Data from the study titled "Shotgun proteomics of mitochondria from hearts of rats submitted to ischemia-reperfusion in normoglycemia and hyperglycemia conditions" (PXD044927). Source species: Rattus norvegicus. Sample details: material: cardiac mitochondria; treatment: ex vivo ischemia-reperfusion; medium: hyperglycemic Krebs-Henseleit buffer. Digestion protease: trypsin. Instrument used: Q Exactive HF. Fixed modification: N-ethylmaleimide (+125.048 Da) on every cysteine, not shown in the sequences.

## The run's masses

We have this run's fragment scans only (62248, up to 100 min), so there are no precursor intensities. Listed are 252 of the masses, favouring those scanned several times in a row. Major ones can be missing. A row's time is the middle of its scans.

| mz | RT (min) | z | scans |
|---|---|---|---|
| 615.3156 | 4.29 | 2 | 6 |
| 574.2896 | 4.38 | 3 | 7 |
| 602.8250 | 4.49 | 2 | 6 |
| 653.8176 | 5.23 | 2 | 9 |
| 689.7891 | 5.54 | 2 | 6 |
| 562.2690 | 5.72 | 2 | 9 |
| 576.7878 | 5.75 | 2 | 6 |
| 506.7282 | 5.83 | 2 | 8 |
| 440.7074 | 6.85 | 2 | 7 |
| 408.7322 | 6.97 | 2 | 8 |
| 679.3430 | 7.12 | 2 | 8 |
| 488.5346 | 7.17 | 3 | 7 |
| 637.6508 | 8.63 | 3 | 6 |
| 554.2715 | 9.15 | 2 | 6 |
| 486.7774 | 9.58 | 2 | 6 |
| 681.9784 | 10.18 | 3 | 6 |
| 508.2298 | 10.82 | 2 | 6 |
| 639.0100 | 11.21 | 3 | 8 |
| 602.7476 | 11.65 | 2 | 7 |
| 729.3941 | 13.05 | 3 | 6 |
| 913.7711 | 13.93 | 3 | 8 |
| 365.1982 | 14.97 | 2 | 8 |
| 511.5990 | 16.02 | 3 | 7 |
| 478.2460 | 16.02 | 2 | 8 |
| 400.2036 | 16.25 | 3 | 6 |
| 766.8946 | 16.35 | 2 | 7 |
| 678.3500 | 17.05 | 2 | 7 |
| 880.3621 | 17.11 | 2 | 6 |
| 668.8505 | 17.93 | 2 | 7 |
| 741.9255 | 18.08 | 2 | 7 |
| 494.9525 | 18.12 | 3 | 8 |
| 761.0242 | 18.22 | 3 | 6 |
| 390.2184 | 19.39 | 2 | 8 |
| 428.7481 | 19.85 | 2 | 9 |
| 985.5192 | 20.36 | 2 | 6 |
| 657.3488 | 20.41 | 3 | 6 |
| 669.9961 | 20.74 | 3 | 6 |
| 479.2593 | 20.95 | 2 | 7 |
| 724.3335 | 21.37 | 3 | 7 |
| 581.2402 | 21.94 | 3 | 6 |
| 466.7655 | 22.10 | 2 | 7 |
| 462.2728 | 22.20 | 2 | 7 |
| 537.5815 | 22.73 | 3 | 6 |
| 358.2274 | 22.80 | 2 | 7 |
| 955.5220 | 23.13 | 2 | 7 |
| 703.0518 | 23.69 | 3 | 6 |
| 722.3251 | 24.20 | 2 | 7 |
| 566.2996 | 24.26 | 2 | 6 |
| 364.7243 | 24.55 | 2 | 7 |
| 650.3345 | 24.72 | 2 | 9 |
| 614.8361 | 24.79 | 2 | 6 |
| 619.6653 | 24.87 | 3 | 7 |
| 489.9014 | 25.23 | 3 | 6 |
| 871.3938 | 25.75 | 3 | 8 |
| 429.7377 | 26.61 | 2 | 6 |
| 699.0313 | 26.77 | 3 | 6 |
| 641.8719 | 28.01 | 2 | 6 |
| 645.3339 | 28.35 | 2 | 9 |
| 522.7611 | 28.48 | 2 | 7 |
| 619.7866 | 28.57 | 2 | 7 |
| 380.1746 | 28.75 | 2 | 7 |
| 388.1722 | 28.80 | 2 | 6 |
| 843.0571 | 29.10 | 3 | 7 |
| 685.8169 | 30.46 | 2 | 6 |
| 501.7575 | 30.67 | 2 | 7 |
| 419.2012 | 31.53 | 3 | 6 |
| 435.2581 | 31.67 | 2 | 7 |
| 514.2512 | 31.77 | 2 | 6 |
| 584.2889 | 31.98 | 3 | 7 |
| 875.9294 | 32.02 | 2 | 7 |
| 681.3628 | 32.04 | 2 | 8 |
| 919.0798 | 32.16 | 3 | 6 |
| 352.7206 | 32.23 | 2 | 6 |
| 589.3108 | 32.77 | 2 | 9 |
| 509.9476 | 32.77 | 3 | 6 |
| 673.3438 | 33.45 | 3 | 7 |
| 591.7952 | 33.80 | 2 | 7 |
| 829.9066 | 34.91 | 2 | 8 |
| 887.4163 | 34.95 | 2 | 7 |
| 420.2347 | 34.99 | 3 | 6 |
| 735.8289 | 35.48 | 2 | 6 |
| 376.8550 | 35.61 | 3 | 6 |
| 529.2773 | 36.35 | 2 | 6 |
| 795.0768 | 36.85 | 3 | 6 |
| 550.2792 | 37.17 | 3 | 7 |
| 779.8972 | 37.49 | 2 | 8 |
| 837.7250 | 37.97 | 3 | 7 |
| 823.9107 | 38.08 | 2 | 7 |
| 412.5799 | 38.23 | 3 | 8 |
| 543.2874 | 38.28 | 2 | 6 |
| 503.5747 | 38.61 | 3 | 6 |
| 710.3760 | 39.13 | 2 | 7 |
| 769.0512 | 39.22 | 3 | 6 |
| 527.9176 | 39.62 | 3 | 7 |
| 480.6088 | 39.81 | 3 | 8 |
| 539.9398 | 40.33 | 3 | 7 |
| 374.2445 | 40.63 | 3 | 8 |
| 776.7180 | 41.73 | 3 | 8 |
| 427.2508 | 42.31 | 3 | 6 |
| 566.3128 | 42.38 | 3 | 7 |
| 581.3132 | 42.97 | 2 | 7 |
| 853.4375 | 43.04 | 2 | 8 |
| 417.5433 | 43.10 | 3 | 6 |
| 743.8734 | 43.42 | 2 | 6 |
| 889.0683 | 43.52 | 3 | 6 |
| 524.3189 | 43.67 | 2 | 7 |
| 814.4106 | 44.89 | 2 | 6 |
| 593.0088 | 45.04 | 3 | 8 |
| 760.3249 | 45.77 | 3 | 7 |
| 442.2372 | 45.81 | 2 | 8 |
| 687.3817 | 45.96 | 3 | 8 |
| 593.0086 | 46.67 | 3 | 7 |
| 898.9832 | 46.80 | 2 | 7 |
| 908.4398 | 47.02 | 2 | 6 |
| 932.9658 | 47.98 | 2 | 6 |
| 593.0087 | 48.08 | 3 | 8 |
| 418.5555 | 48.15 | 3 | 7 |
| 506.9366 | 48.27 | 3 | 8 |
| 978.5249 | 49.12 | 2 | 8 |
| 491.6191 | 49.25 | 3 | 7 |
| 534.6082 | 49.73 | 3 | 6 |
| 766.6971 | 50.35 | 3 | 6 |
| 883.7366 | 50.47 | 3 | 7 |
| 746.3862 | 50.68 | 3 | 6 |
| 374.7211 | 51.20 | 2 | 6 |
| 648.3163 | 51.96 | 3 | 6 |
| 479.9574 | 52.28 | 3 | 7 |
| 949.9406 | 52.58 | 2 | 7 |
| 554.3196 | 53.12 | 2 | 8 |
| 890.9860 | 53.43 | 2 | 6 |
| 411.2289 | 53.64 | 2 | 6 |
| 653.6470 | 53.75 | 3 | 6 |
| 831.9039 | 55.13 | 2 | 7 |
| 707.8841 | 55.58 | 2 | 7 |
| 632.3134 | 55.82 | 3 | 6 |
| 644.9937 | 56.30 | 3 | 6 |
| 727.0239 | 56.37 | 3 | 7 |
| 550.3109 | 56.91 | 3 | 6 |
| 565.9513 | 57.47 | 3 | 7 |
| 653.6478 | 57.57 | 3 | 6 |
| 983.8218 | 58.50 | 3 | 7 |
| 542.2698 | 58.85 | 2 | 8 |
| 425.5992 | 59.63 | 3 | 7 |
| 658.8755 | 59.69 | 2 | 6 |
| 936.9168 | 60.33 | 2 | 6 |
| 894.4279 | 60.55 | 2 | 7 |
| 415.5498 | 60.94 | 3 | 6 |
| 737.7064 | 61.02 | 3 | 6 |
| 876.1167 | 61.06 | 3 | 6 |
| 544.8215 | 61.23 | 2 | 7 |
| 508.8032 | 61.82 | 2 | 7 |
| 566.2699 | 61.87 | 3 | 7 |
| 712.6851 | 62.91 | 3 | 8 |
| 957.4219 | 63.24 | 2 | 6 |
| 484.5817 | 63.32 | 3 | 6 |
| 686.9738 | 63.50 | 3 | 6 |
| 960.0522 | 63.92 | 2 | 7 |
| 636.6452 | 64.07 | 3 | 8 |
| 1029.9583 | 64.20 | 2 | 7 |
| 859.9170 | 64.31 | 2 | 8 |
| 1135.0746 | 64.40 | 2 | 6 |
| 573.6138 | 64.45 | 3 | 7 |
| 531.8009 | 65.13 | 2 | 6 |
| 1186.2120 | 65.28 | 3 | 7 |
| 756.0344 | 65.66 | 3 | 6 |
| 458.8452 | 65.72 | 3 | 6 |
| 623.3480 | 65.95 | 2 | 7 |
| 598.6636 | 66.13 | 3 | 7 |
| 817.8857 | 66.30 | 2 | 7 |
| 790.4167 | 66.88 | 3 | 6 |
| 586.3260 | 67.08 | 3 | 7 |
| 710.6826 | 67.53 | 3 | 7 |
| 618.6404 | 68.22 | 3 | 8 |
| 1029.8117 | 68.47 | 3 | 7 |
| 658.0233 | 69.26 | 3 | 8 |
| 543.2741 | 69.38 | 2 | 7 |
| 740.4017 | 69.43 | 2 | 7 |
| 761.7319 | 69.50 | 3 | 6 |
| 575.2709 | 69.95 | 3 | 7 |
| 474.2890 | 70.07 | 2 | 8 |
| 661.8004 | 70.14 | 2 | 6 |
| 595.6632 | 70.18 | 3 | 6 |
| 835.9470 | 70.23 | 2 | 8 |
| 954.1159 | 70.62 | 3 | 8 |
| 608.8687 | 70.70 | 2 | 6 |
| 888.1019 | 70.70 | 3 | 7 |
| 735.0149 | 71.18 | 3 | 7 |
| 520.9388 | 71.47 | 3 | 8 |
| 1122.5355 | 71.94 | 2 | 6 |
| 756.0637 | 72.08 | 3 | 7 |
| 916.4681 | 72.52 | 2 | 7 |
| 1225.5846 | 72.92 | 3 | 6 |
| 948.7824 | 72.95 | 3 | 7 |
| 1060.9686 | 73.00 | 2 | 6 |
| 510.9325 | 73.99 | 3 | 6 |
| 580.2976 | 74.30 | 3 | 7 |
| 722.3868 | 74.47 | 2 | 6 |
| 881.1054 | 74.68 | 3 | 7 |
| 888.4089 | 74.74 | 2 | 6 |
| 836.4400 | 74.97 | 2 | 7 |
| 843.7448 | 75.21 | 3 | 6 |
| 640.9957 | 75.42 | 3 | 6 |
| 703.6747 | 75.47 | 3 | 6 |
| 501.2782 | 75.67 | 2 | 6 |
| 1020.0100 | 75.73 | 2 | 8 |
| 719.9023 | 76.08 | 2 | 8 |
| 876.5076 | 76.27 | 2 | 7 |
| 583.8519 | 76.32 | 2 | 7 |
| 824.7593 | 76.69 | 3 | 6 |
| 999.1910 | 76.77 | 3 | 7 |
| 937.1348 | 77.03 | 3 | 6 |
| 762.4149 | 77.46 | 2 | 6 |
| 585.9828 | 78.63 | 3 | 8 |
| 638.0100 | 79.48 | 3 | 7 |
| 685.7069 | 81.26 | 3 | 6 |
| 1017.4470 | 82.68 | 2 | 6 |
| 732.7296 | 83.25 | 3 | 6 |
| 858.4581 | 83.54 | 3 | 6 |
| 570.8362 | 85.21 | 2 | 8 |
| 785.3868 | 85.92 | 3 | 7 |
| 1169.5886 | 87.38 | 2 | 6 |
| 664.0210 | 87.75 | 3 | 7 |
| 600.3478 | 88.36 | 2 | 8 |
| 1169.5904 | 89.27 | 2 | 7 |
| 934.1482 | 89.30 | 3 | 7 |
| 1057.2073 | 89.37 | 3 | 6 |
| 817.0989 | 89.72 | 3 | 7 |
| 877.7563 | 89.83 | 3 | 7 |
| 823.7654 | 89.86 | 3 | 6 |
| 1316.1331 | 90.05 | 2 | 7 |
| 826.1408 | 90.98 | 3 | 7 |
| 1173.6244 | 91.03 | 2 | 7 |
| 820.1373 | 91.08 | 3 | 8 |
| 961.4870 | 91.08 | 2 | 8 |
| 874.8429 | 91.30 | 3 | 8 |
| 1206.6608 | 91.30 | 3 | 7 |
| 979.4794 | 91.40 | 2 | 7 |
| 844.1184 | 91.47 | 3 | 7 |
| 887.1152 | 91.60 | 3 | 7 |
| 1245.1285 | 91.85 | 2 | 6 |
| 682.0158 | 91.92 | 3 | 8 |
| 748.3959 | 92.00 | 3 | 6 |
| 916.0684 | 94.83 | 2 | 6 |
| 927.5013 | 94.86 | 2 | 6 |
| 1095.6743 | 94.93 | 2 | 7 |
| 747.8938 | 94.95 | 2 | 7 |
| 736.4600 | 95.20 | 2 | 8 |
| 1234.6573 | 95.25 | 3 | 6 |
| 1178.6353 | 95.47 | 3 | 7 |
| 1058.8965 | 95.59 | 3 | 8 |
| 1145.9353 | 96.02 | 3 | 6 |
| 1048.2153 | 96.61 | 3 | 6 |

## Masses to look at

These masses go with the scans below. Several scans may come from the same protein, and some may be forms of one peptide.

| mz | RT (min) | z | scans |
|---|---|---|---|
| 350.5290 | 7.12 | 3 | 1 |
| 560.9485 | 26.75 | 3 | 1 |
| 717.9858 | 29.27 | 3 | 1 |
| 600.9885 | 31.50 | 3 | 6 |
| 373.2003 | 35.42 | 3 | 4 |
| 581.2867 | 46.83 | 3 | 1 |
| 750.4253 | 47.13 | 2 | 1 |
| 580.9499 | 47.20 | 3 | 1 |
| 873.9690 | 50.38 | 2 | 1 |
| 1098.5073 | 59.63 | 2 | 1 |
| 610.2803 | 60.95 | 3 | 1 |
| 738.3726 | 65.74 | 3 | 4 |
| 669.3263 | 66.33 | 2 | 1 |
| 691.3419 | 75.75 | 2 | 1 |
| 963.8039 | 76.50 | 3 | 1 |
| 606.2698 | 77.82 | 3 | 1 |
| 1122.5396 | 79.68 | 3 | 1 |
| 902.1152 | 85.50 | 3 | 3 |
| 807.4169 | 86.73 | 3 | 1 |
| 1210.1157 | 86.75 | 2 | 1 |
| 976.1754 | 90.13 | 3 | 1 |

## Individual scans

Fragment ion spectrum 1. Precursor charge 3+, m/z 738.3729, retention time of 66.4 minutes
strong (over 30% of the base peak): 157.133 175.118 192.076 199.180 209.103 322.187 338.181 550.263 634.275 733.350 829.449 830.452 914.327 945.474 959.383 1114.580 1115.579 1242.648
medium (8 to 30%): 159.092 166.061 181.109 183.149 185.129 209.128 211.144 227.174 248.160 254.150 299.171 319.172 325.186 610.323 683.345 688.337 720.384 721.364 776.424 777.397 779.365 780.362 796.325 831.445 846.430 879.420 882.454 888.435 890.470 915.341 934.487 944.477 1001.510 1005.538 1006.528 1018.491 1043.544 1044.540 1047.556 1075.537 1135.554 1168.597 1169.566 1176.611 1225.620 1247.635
Fragment assignments: 175.118 y1, 319.172 y3, 634.275 y6, 733.350 y7, 846.430 y8, 1075.537 y10, 1135.554 b9, 1018.491 b18++
Sequence: ERPNLPCTVTQLVAEDGSR isolated at M+3 (0.90)

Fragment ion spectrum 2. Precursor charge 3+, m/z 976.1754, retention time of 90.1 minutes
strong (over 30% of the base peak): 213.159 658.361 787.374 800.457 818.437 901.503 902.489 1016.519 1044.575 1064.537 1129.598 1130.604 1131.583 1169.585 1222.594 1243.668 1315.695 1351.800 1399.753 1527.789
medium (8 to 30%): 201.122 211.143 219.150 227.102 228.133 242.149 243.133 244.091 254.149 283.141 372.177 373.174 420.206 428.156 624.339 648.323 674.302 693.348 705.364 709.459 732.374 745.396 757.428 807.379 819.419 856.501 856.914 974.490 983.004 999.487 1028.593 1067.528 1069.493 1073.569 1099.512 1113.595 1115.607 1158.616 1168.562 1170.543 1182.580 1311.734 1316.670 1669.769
Fragment assignments: 420.206 y4, 800.457 y8, 901.503 y9, 1016.519 y10, 1129.598 y11, 1315.695 y13, 658.361 y13++, 674.302 b5, 787.374 b6, 1069.493 b9, 1168.562 b10, 999.487 y10-NH3, 219.150 a2, 428.156 CAQ internal, 1130.604 y11 M+1
Sequence: FVCAQLPNAVLESISVIDTPGILSGEK isolated at M+1 (0.85)

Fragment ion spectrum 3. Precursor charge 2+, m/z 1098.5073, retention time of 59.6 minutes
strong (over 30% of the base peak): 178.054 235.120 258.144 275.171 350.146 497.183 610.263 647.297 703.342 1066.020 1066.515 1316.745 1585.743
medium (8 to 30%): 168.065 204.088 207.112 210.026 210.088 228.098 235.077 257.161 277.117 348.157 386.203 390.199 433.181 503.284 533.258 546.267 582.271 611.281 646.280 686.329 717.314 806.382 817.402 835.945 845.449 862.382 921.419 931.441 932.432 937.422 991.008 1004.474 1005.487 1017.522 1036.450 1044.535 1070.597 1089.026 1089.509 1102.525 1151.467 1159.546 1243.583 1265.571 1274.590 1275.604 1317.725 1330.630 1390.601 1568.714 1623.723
Fragment assignments: no ion series assigned
Sequence: no confident match

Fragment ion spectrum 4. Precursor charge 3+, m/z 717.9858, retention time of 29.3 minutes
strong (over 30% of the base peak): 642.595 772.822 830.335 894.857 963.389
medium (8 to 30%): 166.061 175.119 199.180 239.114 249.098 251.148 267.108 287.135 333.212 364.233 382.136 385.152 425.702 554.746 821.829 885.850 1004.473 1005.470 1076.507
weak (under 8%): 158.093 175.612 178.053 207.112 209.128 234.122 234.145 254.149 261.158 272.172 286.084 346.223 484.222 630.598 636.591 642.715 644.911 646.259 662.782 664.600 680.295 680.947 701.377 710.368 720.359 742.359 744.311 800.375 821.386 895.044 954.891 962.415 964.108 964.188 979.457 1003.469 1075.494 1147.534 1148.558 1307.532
Fragment assignments: 175.119 y1, 425.702 y5++, 554.746 y7++, 662.782 y9++, 744.311 y10++, 772.822 y11++, 830.335 y12++, 894.857 y13++, 963.389 y14++, 642.595 y14+++, 364.233 b3, 158.093 y1-NH3, 962.415 y6-NH3, 1307.532 y9-NH3, 821.829 y12-NH3++, 885.850 y13-H2O++, 346.223 b3-H2O, 199.180 a2, 239.114 HE-CO internal, 249.098 HE-H2O internal, 251.148 IH internal, 267.108 HE internal, 382.136 HED internal
Sequence: IIHEDGYSEEECRQYR (0.99)

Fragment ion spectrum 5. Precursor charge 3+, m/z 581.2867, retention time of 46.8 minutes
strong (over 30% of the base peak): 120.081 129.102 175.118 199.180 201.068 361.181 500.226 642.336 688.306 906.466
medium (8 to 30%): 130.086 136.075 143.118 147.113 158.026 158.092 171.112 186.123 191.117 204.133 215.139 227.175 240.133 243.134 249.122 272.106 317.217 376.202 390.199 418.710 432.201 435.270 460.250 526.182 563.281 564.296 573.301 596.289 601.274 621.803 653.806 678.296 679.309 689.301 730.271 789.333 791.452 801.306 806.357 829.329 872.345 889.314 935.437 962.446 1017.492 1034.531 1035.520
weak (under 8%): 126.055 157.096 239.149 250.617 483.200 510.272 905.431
Fragment assignments: 175.118 y1, 678.296 y5, 806.357 y6, 905.431 y7, 962.446 y8, 642.336 b5, 390.199 b6++, 418.710 b7++, 158.092 y1-NH3, 789.333 y6-NH3, 120.081 imm. F
Sequence: RLWADHGVQACFGR isolated at M+1 (0.90)

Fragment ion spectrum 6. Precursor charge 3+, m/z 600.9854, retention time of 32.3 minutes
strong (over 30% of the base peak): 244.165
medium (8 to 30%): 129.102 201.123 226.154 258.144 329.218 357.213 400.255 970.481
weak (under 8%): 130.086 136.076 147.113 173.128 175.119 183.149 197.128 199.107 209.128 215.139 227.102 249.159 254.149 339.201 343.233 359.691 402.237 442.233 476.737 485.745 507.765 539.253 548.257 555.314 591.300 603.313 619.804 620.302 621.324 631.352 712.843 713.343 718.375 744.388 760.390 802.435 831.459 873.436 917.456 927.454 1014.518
Fragment assignments: 147.113 y1, 343.233 y3, 400.255 y4, 744.388 y7, 873.436 y8, 970.481 y9, 485.745 y9++, 621.324 b5, 718.375 b6, 359.691 b6++, 831.459 b7, 129.102 y1-H2O, 130.086 y1-NH3, 476.737 y9-H2O++, 603.313 b5-H2O, 249.159 a2, 254.149 GPV internal, 329.218 LKS internal, 136.076 imm. Y
Sequence: YLKSEPIPETNEGPVK (0.95)

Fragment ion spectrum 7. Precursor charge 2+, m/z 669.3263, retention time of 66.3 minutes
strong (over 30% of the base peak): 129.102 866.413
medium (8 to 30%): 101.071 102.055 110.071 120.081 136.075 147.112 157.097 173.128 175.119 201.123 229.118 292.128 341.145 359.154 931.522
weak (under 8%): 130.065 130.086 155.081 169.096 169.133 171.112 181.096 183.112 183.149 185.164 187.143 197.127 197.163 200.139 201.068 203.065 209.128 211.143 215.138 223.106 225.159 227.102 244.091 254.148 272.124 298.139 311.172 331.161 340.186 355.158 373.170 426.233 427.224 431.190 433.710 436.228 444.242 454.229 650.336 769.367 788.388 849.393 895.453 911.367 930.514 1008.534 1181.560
Fragment assignments: 175.119 y1, 436.228 y3, 769.367 y6, 866.413 y7, 433.710 y7++, 1181.560 y10, 157.097 b2, 272.124 b3, 359.154 b4, 849.393 y7-NH3, 341.145 b4-H2O, 454.229 b5-H2O, 129.102 a2, 331.161 a4, 155.081 PG internal, 173.128 SI-CO internal, 183.112 SI-H2O internal, 183.149 IP-CO internal, 201.123 SI internal, 203.065 DS internal, 211.143 IP internal, 431.190 PGFE internal, 102.055 imm. E, 120.081 imm. F
Sequence: GVDSIPGFEFNR (0.99)

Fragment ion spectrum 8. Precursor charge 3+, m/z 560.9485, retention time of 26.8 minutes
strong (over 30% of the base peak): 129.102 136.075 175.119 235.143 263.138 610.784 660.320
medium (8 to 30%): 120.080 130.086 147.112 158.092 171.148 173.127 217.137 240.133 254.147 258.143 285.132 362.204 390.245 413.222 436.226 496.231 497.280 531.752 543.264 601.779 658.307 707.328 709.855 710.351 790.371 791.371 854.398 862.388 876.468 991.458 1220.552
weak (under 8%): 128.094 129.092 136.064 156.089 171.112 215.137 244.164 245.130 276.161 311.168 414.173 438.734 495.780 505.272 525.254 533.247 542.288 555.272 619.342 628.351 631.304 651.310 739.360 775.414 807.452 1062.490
Fragment assignments: 175.119 y1, 390.245 y3, 505.272 y4, 707.328 y6, 854.398 y7, 991.458 y8, 496.231 y8++, 1062.490 y9, 531.752 y9++, 1220.552 y11, 610.784 y11++, 660.320 y12++, 709.855 y13++, 263.138 b2, 362.204 b3, 619.342 b6, 158.092 y1-NH3, 601.779 y11-H2O++, 651.310 y12-H2O++, 245.130 b2-H2O, 235.143 a2, 555.272 prec-NH3+++, 240.133 VGT-H2O internal, 258.143 VGT internal, 285.132 HF internal, 120.080 imm. F, 136.075 imm. Y, 710.351 y13++ M+1
Sequence: VYVVGTAHFSDDSKR (0.99)

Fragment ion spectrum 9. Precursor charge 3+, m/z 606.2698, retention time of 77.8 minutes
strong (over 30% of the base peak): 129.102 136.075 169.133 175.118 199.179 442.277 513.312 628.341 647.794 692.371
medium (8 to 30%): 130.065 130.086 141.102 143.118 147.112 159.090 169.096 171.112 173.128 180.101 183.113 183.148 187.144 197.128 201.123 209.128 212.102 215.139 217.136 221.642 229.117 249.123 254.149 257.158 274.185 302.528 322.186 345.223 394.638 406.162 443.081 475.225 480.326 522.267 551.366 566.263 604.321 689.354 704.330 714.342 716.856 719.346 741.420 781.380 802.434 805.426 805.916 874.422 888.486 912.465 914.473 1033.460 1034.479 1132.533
Fragment assignments: no ion series assigned
Sequence: unassigned

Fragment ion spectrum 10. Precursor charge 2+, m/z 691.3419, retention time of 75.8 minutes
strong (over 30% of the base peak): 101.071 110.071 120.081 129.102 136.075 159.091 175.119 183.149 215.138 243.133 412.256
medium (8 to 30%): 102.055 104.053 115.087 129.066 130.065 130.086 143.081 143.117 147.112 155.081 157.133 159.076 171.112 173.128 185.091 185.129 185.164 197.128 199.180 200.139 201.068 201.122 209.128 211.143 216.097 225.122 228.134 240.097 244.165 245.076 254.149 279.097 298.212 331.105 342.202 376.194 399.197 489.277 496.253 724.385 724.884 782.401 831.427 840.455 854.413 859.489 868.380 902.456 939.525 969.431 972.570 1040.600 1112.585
Fragment assignments: no ion series assigned
Sequence: not identified

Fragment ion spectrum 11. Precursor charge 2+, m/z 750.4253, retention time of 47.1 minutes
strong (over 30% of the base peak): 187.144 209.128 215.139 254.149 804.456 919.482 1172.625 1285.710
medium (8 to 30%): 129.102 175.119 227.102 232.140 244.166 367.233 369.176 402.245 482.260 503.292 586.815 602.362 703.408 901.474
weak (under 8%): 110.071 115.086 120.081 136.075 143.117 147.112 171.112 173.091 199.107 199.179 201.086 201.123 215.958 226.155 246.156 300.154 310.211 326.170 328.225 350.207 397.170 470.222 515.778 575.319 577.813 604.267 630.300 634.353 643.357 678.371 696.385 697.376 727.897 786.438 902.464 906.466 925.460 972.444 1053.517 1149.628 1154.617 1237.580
Fragment assignments: no ion series assigned
Sequence: unassigned

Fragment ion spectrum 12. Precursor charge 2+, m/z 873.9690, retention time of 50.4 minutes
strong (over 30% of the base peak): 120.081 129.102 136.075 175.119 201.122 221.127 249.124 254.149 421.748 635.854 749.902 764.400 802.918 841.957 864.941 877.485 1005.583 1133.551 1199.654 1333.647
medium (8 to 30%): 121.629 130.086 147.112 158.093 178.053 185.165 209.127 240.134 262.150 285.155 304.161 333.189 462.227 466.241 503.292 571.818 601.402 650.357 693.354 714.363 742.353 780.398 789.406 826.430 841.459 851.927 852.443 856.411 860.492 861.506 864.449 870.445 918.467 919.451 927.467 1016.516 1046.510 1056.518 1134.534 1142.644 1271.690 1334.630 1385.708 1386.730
Fragment assignments: 175.119 y1, 262.150 y2, 333.189 y3, 503.292 y5, 650.357 y6, 764.400 y7, 877.485 y8, 1005.583 y9, 1142.644 y10, 571.818 y10++, 1199.654 y11, 635.854 y12++, 1385.708 y13, 693.354 y13++, 749.902 y14++, 249.124 b2, 742.353 b7, 870.445 b8, 158.093 y1-NH3, 852.443 b8-H2O, 221.127 a2, 120.081 imm. F
Sequence: TFLDAGHKLNFAVASR (0.99)

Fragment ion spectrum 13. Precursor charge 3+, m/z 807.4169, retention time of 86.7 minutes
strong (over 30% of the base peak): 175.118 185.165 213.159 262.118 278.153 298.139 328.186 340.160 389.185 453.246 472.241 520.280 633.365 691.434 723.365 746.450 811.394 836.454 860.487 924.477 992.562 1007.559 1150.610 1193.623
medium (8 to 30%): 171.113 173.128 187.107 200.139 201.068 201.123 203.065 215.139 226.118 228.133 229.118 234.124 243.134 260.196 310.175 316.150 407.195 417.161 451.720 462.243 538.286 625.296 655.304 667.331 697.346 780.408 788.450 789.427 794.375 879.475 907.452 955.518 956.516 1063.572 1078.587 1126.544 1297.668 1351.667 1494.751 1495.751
Fragment assignments: 278.153 y2, 407.195 y3, 520.280 y4, 633.365 y5, 746.450 y6, 860.487 y7, 1007.559 y8, 1078.587 y9, 1193.623 y10, 1494.751 y13, 213.159 b2, 472.241 b5, 697.346 b7, 811.394 b8, 924.477 b9, 1126.544 b11, 389.185 y3-H2O, 794.375 b8-NH3, 907.452 b9-NH3, 185.165 a2, 173.128 LS-CO internal, 200.139 NI-CO internal, 201.123 LS internal, 203.065 SD internal, 215.139 LE-CO internal, 226.118 PQ internal, 228.133 NI internal, 234.124 FN-CO internal, 243.134 LE internal, 262.118 FN internal, 298.139 ISD-H2O internal, 316.150 ISD internal, 340.160 PQN internal, 417.161 SDVD internal, 453.246 PQNI internal, 655.304 PQNISD internal, 1495.751 y13 M+1
Sequence: VLSGDPQNISDVDAFNLLLEMK isolated at M+2 (0.99)

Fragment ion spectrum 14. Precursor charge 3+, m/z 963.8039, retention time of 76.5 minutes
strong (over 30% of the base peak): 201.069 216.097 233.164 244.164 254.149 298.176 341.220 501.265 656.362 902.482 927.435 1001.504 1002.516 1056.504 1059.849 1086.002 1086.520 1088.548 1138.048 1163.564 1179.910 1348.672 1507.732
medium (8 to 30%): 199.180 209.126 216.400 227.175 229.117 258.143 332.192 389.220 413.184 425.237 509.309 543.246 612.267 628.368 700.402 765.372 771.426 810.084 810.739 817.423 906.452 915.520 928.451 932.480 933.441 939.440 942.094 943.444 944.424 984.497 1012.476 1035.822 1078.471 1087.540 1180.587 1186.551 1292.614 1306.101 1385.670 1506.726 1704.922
Fragment assignments: 332.192 y3, 915.520 y8, 927.435 y15++, 1012.476 y17++, 1086.002 y18++, 389.220 b3, 656.362 y6-NH3, 1306.101 y22-NH3++, 233.164 a2
Sequence: FIQESIFGLCPHMTEDNKDLIQGK isolated at M+1 (0.70)

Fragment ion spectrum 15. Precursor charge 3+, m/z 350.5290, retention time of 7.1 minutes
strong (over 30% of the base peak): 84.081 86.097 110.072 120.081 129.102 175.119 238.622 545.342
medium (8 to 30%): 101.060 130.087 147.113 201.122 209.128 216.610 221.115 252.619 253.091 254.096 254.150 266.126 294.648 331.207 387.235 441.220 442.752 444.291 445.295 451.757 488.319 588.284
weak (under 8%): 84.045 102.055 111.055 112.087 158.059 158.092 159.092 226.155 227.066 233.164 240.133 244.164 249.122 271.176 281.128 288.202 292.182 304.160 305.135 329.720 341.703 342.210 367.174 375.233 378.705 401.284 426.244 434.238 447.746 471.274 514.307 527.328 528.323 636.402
Fragment assignments: 147.113 y1, 329.720 y5++, 387.235 y6++, 451.757 y7++, 129.102 y1-H2O, 130.087 y1-NH3, 528.323 y4-NH3, 442.752 y7-H2O++, 249.122 a2, 84.045 imm. E-H2O, 84.081 imm. K-NH3, 86.097 imm. L/I, 102.055 imm. E, 112.087 imm. R-NH3, 120.081 imm. F
Sequence: FEDLNKRK (0.95)
Probable second peptide in the scan: HQTHGSLLR, 3+, precursor 350.19. Ions: 175.119 y1, 266.126 b2, 288.202 y2, 367.174 b3, 401.284 y3, 488.319 y4, 545.342 y5

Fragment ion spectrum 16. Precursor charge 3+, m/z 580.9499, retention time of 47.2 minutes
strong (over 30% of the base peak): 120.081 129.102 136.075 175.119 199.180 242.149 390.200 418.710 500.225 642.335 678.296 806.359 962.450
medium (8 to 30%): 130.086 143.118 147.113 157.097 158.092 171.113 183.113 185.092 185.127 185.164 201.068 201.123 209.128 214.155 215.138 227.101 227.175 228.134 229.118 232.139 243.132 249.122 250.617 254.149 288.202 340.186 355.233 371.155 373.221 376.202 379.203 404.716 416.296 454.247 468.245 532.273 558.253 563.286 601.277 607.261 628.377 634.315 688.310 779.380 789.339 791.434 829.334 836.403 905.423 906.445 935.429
Fragment assignments: 175.119 y1, 232.139 y2, 379.203 y3, 607.261 y4, 678.296 y5, 806.359 y6, 905.423 y7, 962.450 y8, 642.335 b5, 779.380 b6, 390.200 b6++, 836.403 b7, 418.710 b7++, 468.245 b8++, 532.273 b9++, 158.092 y1-NH3, 789.339 y6-NH3, 120.081 imm. F
Sequence: RLWADHGVQACFGR (0.99)

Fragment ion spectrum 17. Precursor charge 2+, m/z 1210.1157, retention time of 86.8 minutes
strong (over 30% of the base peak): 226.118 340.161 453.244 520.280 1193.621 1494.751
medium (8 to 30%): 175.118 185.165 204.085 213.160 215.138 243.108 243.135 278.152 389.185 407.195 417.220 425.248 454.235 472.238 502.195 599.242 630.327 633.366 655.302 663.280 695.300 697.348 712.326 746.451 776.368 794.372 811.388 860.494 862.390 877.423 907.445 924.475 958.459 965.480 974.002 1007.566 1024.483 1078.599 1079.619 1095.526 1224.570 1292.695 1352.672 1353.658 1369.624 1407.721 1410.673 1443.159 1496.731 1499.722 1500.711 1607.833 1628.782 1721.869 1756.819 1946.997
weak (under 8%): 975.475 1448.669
Fragment assignments: 278.152 y2, 407.195 y3, 520.280 y4, 633.366 y5, 746.451 y6, 860.494 y7, 1007.566 y8, 1078.599 y9, 1193.621 y10, 1292.695 y11, 1407.721 y12, 1494.751 y13, 1607.833 y14, 1721.869 y15, 1946.997 y17, 974.002 y17++, 213.160 b2, 472.238 b5, 697.348 b7, 811.388 b8, 924.475 b9, 389.185 y3-H2O, 965.480 y17-NH3++, 454.235 b5-H2O, 794.372 b8-NH3, 907.445 b9-NH3, 185.165 a2, 215.138 LE-CO internal, 226.118 PQ internal, 243.108 QN internal, 243.135 LE internal, 340.161 PQN internal, 453.244 PQNI internal, 655.302 PQNISD internal
Sequence: VLSGDPQNISDVDAFNLLLEMK isolated at M+1 (0.99)

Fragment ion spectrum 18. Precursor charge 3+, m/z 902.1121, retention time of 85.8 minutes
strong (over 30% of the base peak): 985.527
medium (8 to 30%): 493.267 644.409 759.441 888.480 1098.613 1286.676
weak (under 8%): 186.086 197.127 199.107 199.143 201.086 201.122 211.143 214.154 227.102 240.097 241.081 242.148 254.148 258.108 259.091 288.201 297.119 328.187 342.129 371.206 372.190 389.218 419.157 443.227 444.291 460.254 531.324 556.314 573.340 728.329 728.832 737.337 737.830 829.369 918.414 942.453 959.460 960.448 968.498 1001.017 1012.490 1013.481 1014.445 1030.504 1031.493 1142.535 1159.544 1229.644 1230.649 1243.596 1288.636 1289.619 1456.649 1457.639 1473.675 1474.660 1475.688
Fragment assignments: 288.201 y2, 444.291 y4, 531.324 y5, 644.409 y6, 759.441 y7, 888.480 y8, 985.527 y9, 493.267 y9++, 1098.613 y10, 1229.644 y11, 1286.676 y12, 242.148 b2, 389.218 b3, 460.254 b4, 573.340 b5, 959.460 b8, 1030.504 b9, 1159.544 b10, 1473.675 b13, 968.498 y9-NH3, 371.206 b3-H2O, 372.190 b3-NH3, 443.227 b4-NH3, 556.314 b5-NH3, 1012.490 b9-H2O, 1013.481 b9-NH3, 1456.649 b13-NH3, 214.154 a2, 186.086 QG internal, 199.107 PE-CO internal, 201.086 AE internal, 201.122 LS internal, 211.143 LP internal, 227.102 PE internal, 240.097 EQ-H2O internal, 241.081 EE-H2O internal, 258.108 EQ internal, 259.091 EE internal, 342.129 PED internal, 1230.649 y11 M+1
Sequence: QLFALSCAAEEQGMLPEDLSGVIR isolated at M+2 (0.98)

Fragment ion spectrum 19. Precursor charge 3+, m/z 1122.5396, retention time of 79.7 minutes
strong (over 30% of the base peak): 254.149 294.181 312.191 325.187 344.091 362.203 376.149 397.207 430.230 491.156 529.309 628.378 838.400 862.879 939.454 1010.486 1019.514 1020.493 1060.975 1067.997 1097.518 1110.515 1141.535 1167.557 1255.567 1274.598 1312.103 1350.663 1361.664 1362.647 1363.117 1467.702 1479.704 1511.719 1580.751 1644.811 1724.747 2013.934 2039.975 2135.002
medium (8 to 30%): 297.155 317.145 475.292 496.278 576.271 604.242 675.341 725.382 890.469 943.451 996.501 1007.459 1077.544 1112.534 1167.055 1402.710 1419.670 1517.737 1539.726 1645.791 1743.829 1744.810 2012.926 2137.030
Fragment assignments: 362.203 y3, 475.292 y4, 725.382 y6, 996.501 y9, 1274.598 y11, 1402.710 y12, 1644.811 y15, 2135.002 y19, 1067.997 y19++, 1141.535 y20++, 1255.567 y21++, 1312.103 y22++, 1362.647 y23++, 1467.702 y25++, 430.230 b4, 1010.486 y18-H2O++, 325.187 b3-H2O, 294.181 PLT-H2O internal, 312.191 PLT internal, 317.145 TQS internal
Sequence: ITQSPLTICFPEYTGANKYDEAASYIQSK isolated at M+2 (0.90)

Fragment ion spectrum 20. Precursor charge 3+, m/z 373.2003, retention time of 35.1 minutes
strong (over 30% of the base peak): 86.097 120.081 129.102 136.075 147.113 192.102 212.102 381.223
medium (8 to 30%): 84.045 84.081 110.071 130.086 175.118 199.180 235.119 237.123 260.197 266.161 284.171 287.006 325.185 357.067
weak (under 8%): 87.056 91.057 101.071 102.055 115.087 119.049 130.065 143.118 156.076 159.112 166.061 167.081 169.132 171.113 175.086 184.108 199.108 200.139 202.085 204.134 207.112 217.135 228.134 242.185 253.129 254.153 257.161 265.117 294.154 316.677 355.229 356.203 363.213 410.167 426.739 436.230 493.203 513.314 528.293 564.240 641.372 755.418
Fragment assignments: no ion series assigned
Sequence: no reliable match

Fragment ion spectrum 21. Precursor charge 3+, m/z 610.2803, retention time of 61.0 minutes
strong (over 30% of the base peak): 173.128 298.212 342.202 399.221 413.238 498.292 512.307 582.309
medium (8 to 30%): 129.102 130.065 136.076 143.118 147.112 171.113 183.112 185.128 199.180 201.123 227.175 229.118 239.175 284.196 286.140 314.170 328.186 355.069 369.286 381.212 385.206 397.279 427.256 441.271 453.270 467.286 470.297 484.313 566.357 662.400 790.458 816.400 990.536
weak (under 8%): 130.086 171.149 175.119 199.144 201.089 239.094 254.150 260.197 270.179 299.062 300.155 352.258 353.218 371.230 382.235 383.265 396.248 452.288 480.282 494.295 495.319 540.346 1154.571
Fragment assignments: no ion series assigned
Sequence: unknown

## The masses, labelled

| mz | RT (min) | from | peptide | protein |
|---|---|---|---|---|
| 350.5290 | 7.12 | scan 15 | FEDLNKRK | Gnai2 (or a close relative) |
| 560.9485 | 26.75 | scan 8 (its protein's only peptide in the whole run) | VYVVGTAHFSDDSKR | Trabd (rests on one peptide) |
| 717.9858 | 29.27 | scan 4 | IIHEDGYSEEECRQYR | Gnai2 |
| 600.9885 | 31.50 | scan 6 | YLKSEPIPETNEGPVK | Pdia3 |
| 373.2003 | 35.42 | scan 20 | not assigned | - |
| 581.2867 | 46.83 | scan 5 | RLWADHGVQACFGR isolated at M+1 | Gnai2 |
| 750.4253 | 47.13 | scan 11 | not assigned | - |
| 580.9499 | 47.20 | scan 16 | RLWADHGVQACFGR | Gnai2 |
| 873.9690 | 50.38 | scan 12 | TFLDAGHKLNFAVASR | Pdia3 |
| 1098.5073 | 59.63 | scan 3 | not assigned | - |
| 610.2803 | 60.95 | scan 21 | not assigned | - |
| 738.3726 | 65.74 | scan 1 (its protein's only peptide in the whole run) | ERPNLPCTVTQLVAEDGSR isolated at M+3 | Trabd (rests on one peptide) |
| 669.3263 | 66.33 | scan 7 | GVDSIPGFEFNR | Rnpep |
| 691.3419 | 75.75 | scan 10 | not assigned | - |
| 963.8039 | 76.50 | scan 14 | FIQESIFGLCPHMTEDNKDLIQGK isolated at M+1 (uncertain) | Pdia3, if the peptide is right |
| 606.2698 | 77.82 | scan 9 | not assigned | - |
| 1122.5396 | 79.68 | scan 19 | ITQSPLTICFPEYTGANKYDEAASYIQSK isolated at M+2 | Gnai2 |
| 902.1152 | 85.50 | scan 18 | QLFALSCAAEEQGMLPEDLSGVIR isolated at M+2 | Gnai2 |
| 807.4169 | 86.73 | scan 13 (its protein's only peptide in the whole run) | VLSGDPQNISDVDAFNLLLEMK isolated at M+2 | Trabd (rests on one peptide) |
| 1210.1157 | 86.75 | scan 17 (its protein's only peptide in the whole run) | VLSGDPQNISDVDAFNLLLEMK isolated at M+1 | Trabd (rests on one peptide) |
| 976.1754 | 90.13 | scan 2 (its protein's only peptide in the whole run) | FVCAQLPNAVLESISVIDTPGILSGEK isolated at M+1 | Ehd3 (rests on one peptide) |

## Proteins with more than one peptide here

- Scans 1, 8, 13 and 17: 3 peptides of TraB domain containing (Trabd, A0ABK0M1Y9). These scans cover residues 60-81 and 87-120 of its 408 residues.
- Scans 4, 5, 15, 16, 18 and 19: 5 peptides of Guanine nucleotide-binding protein G(i) subunit alpha-2 (Gnai2, P04897). These scans cover residues 55-70, 106-143 and 279-315 of its 355 residues. 1 of the peptides could also come from a close relative.
- Scans 6 and 12: 2 peptides of Protein disulfide-isomerase A3 (Pdia3, P11598). These scans cover residues 289-304 and 364-379 of its 505 residues. Scan 14 may belong here too.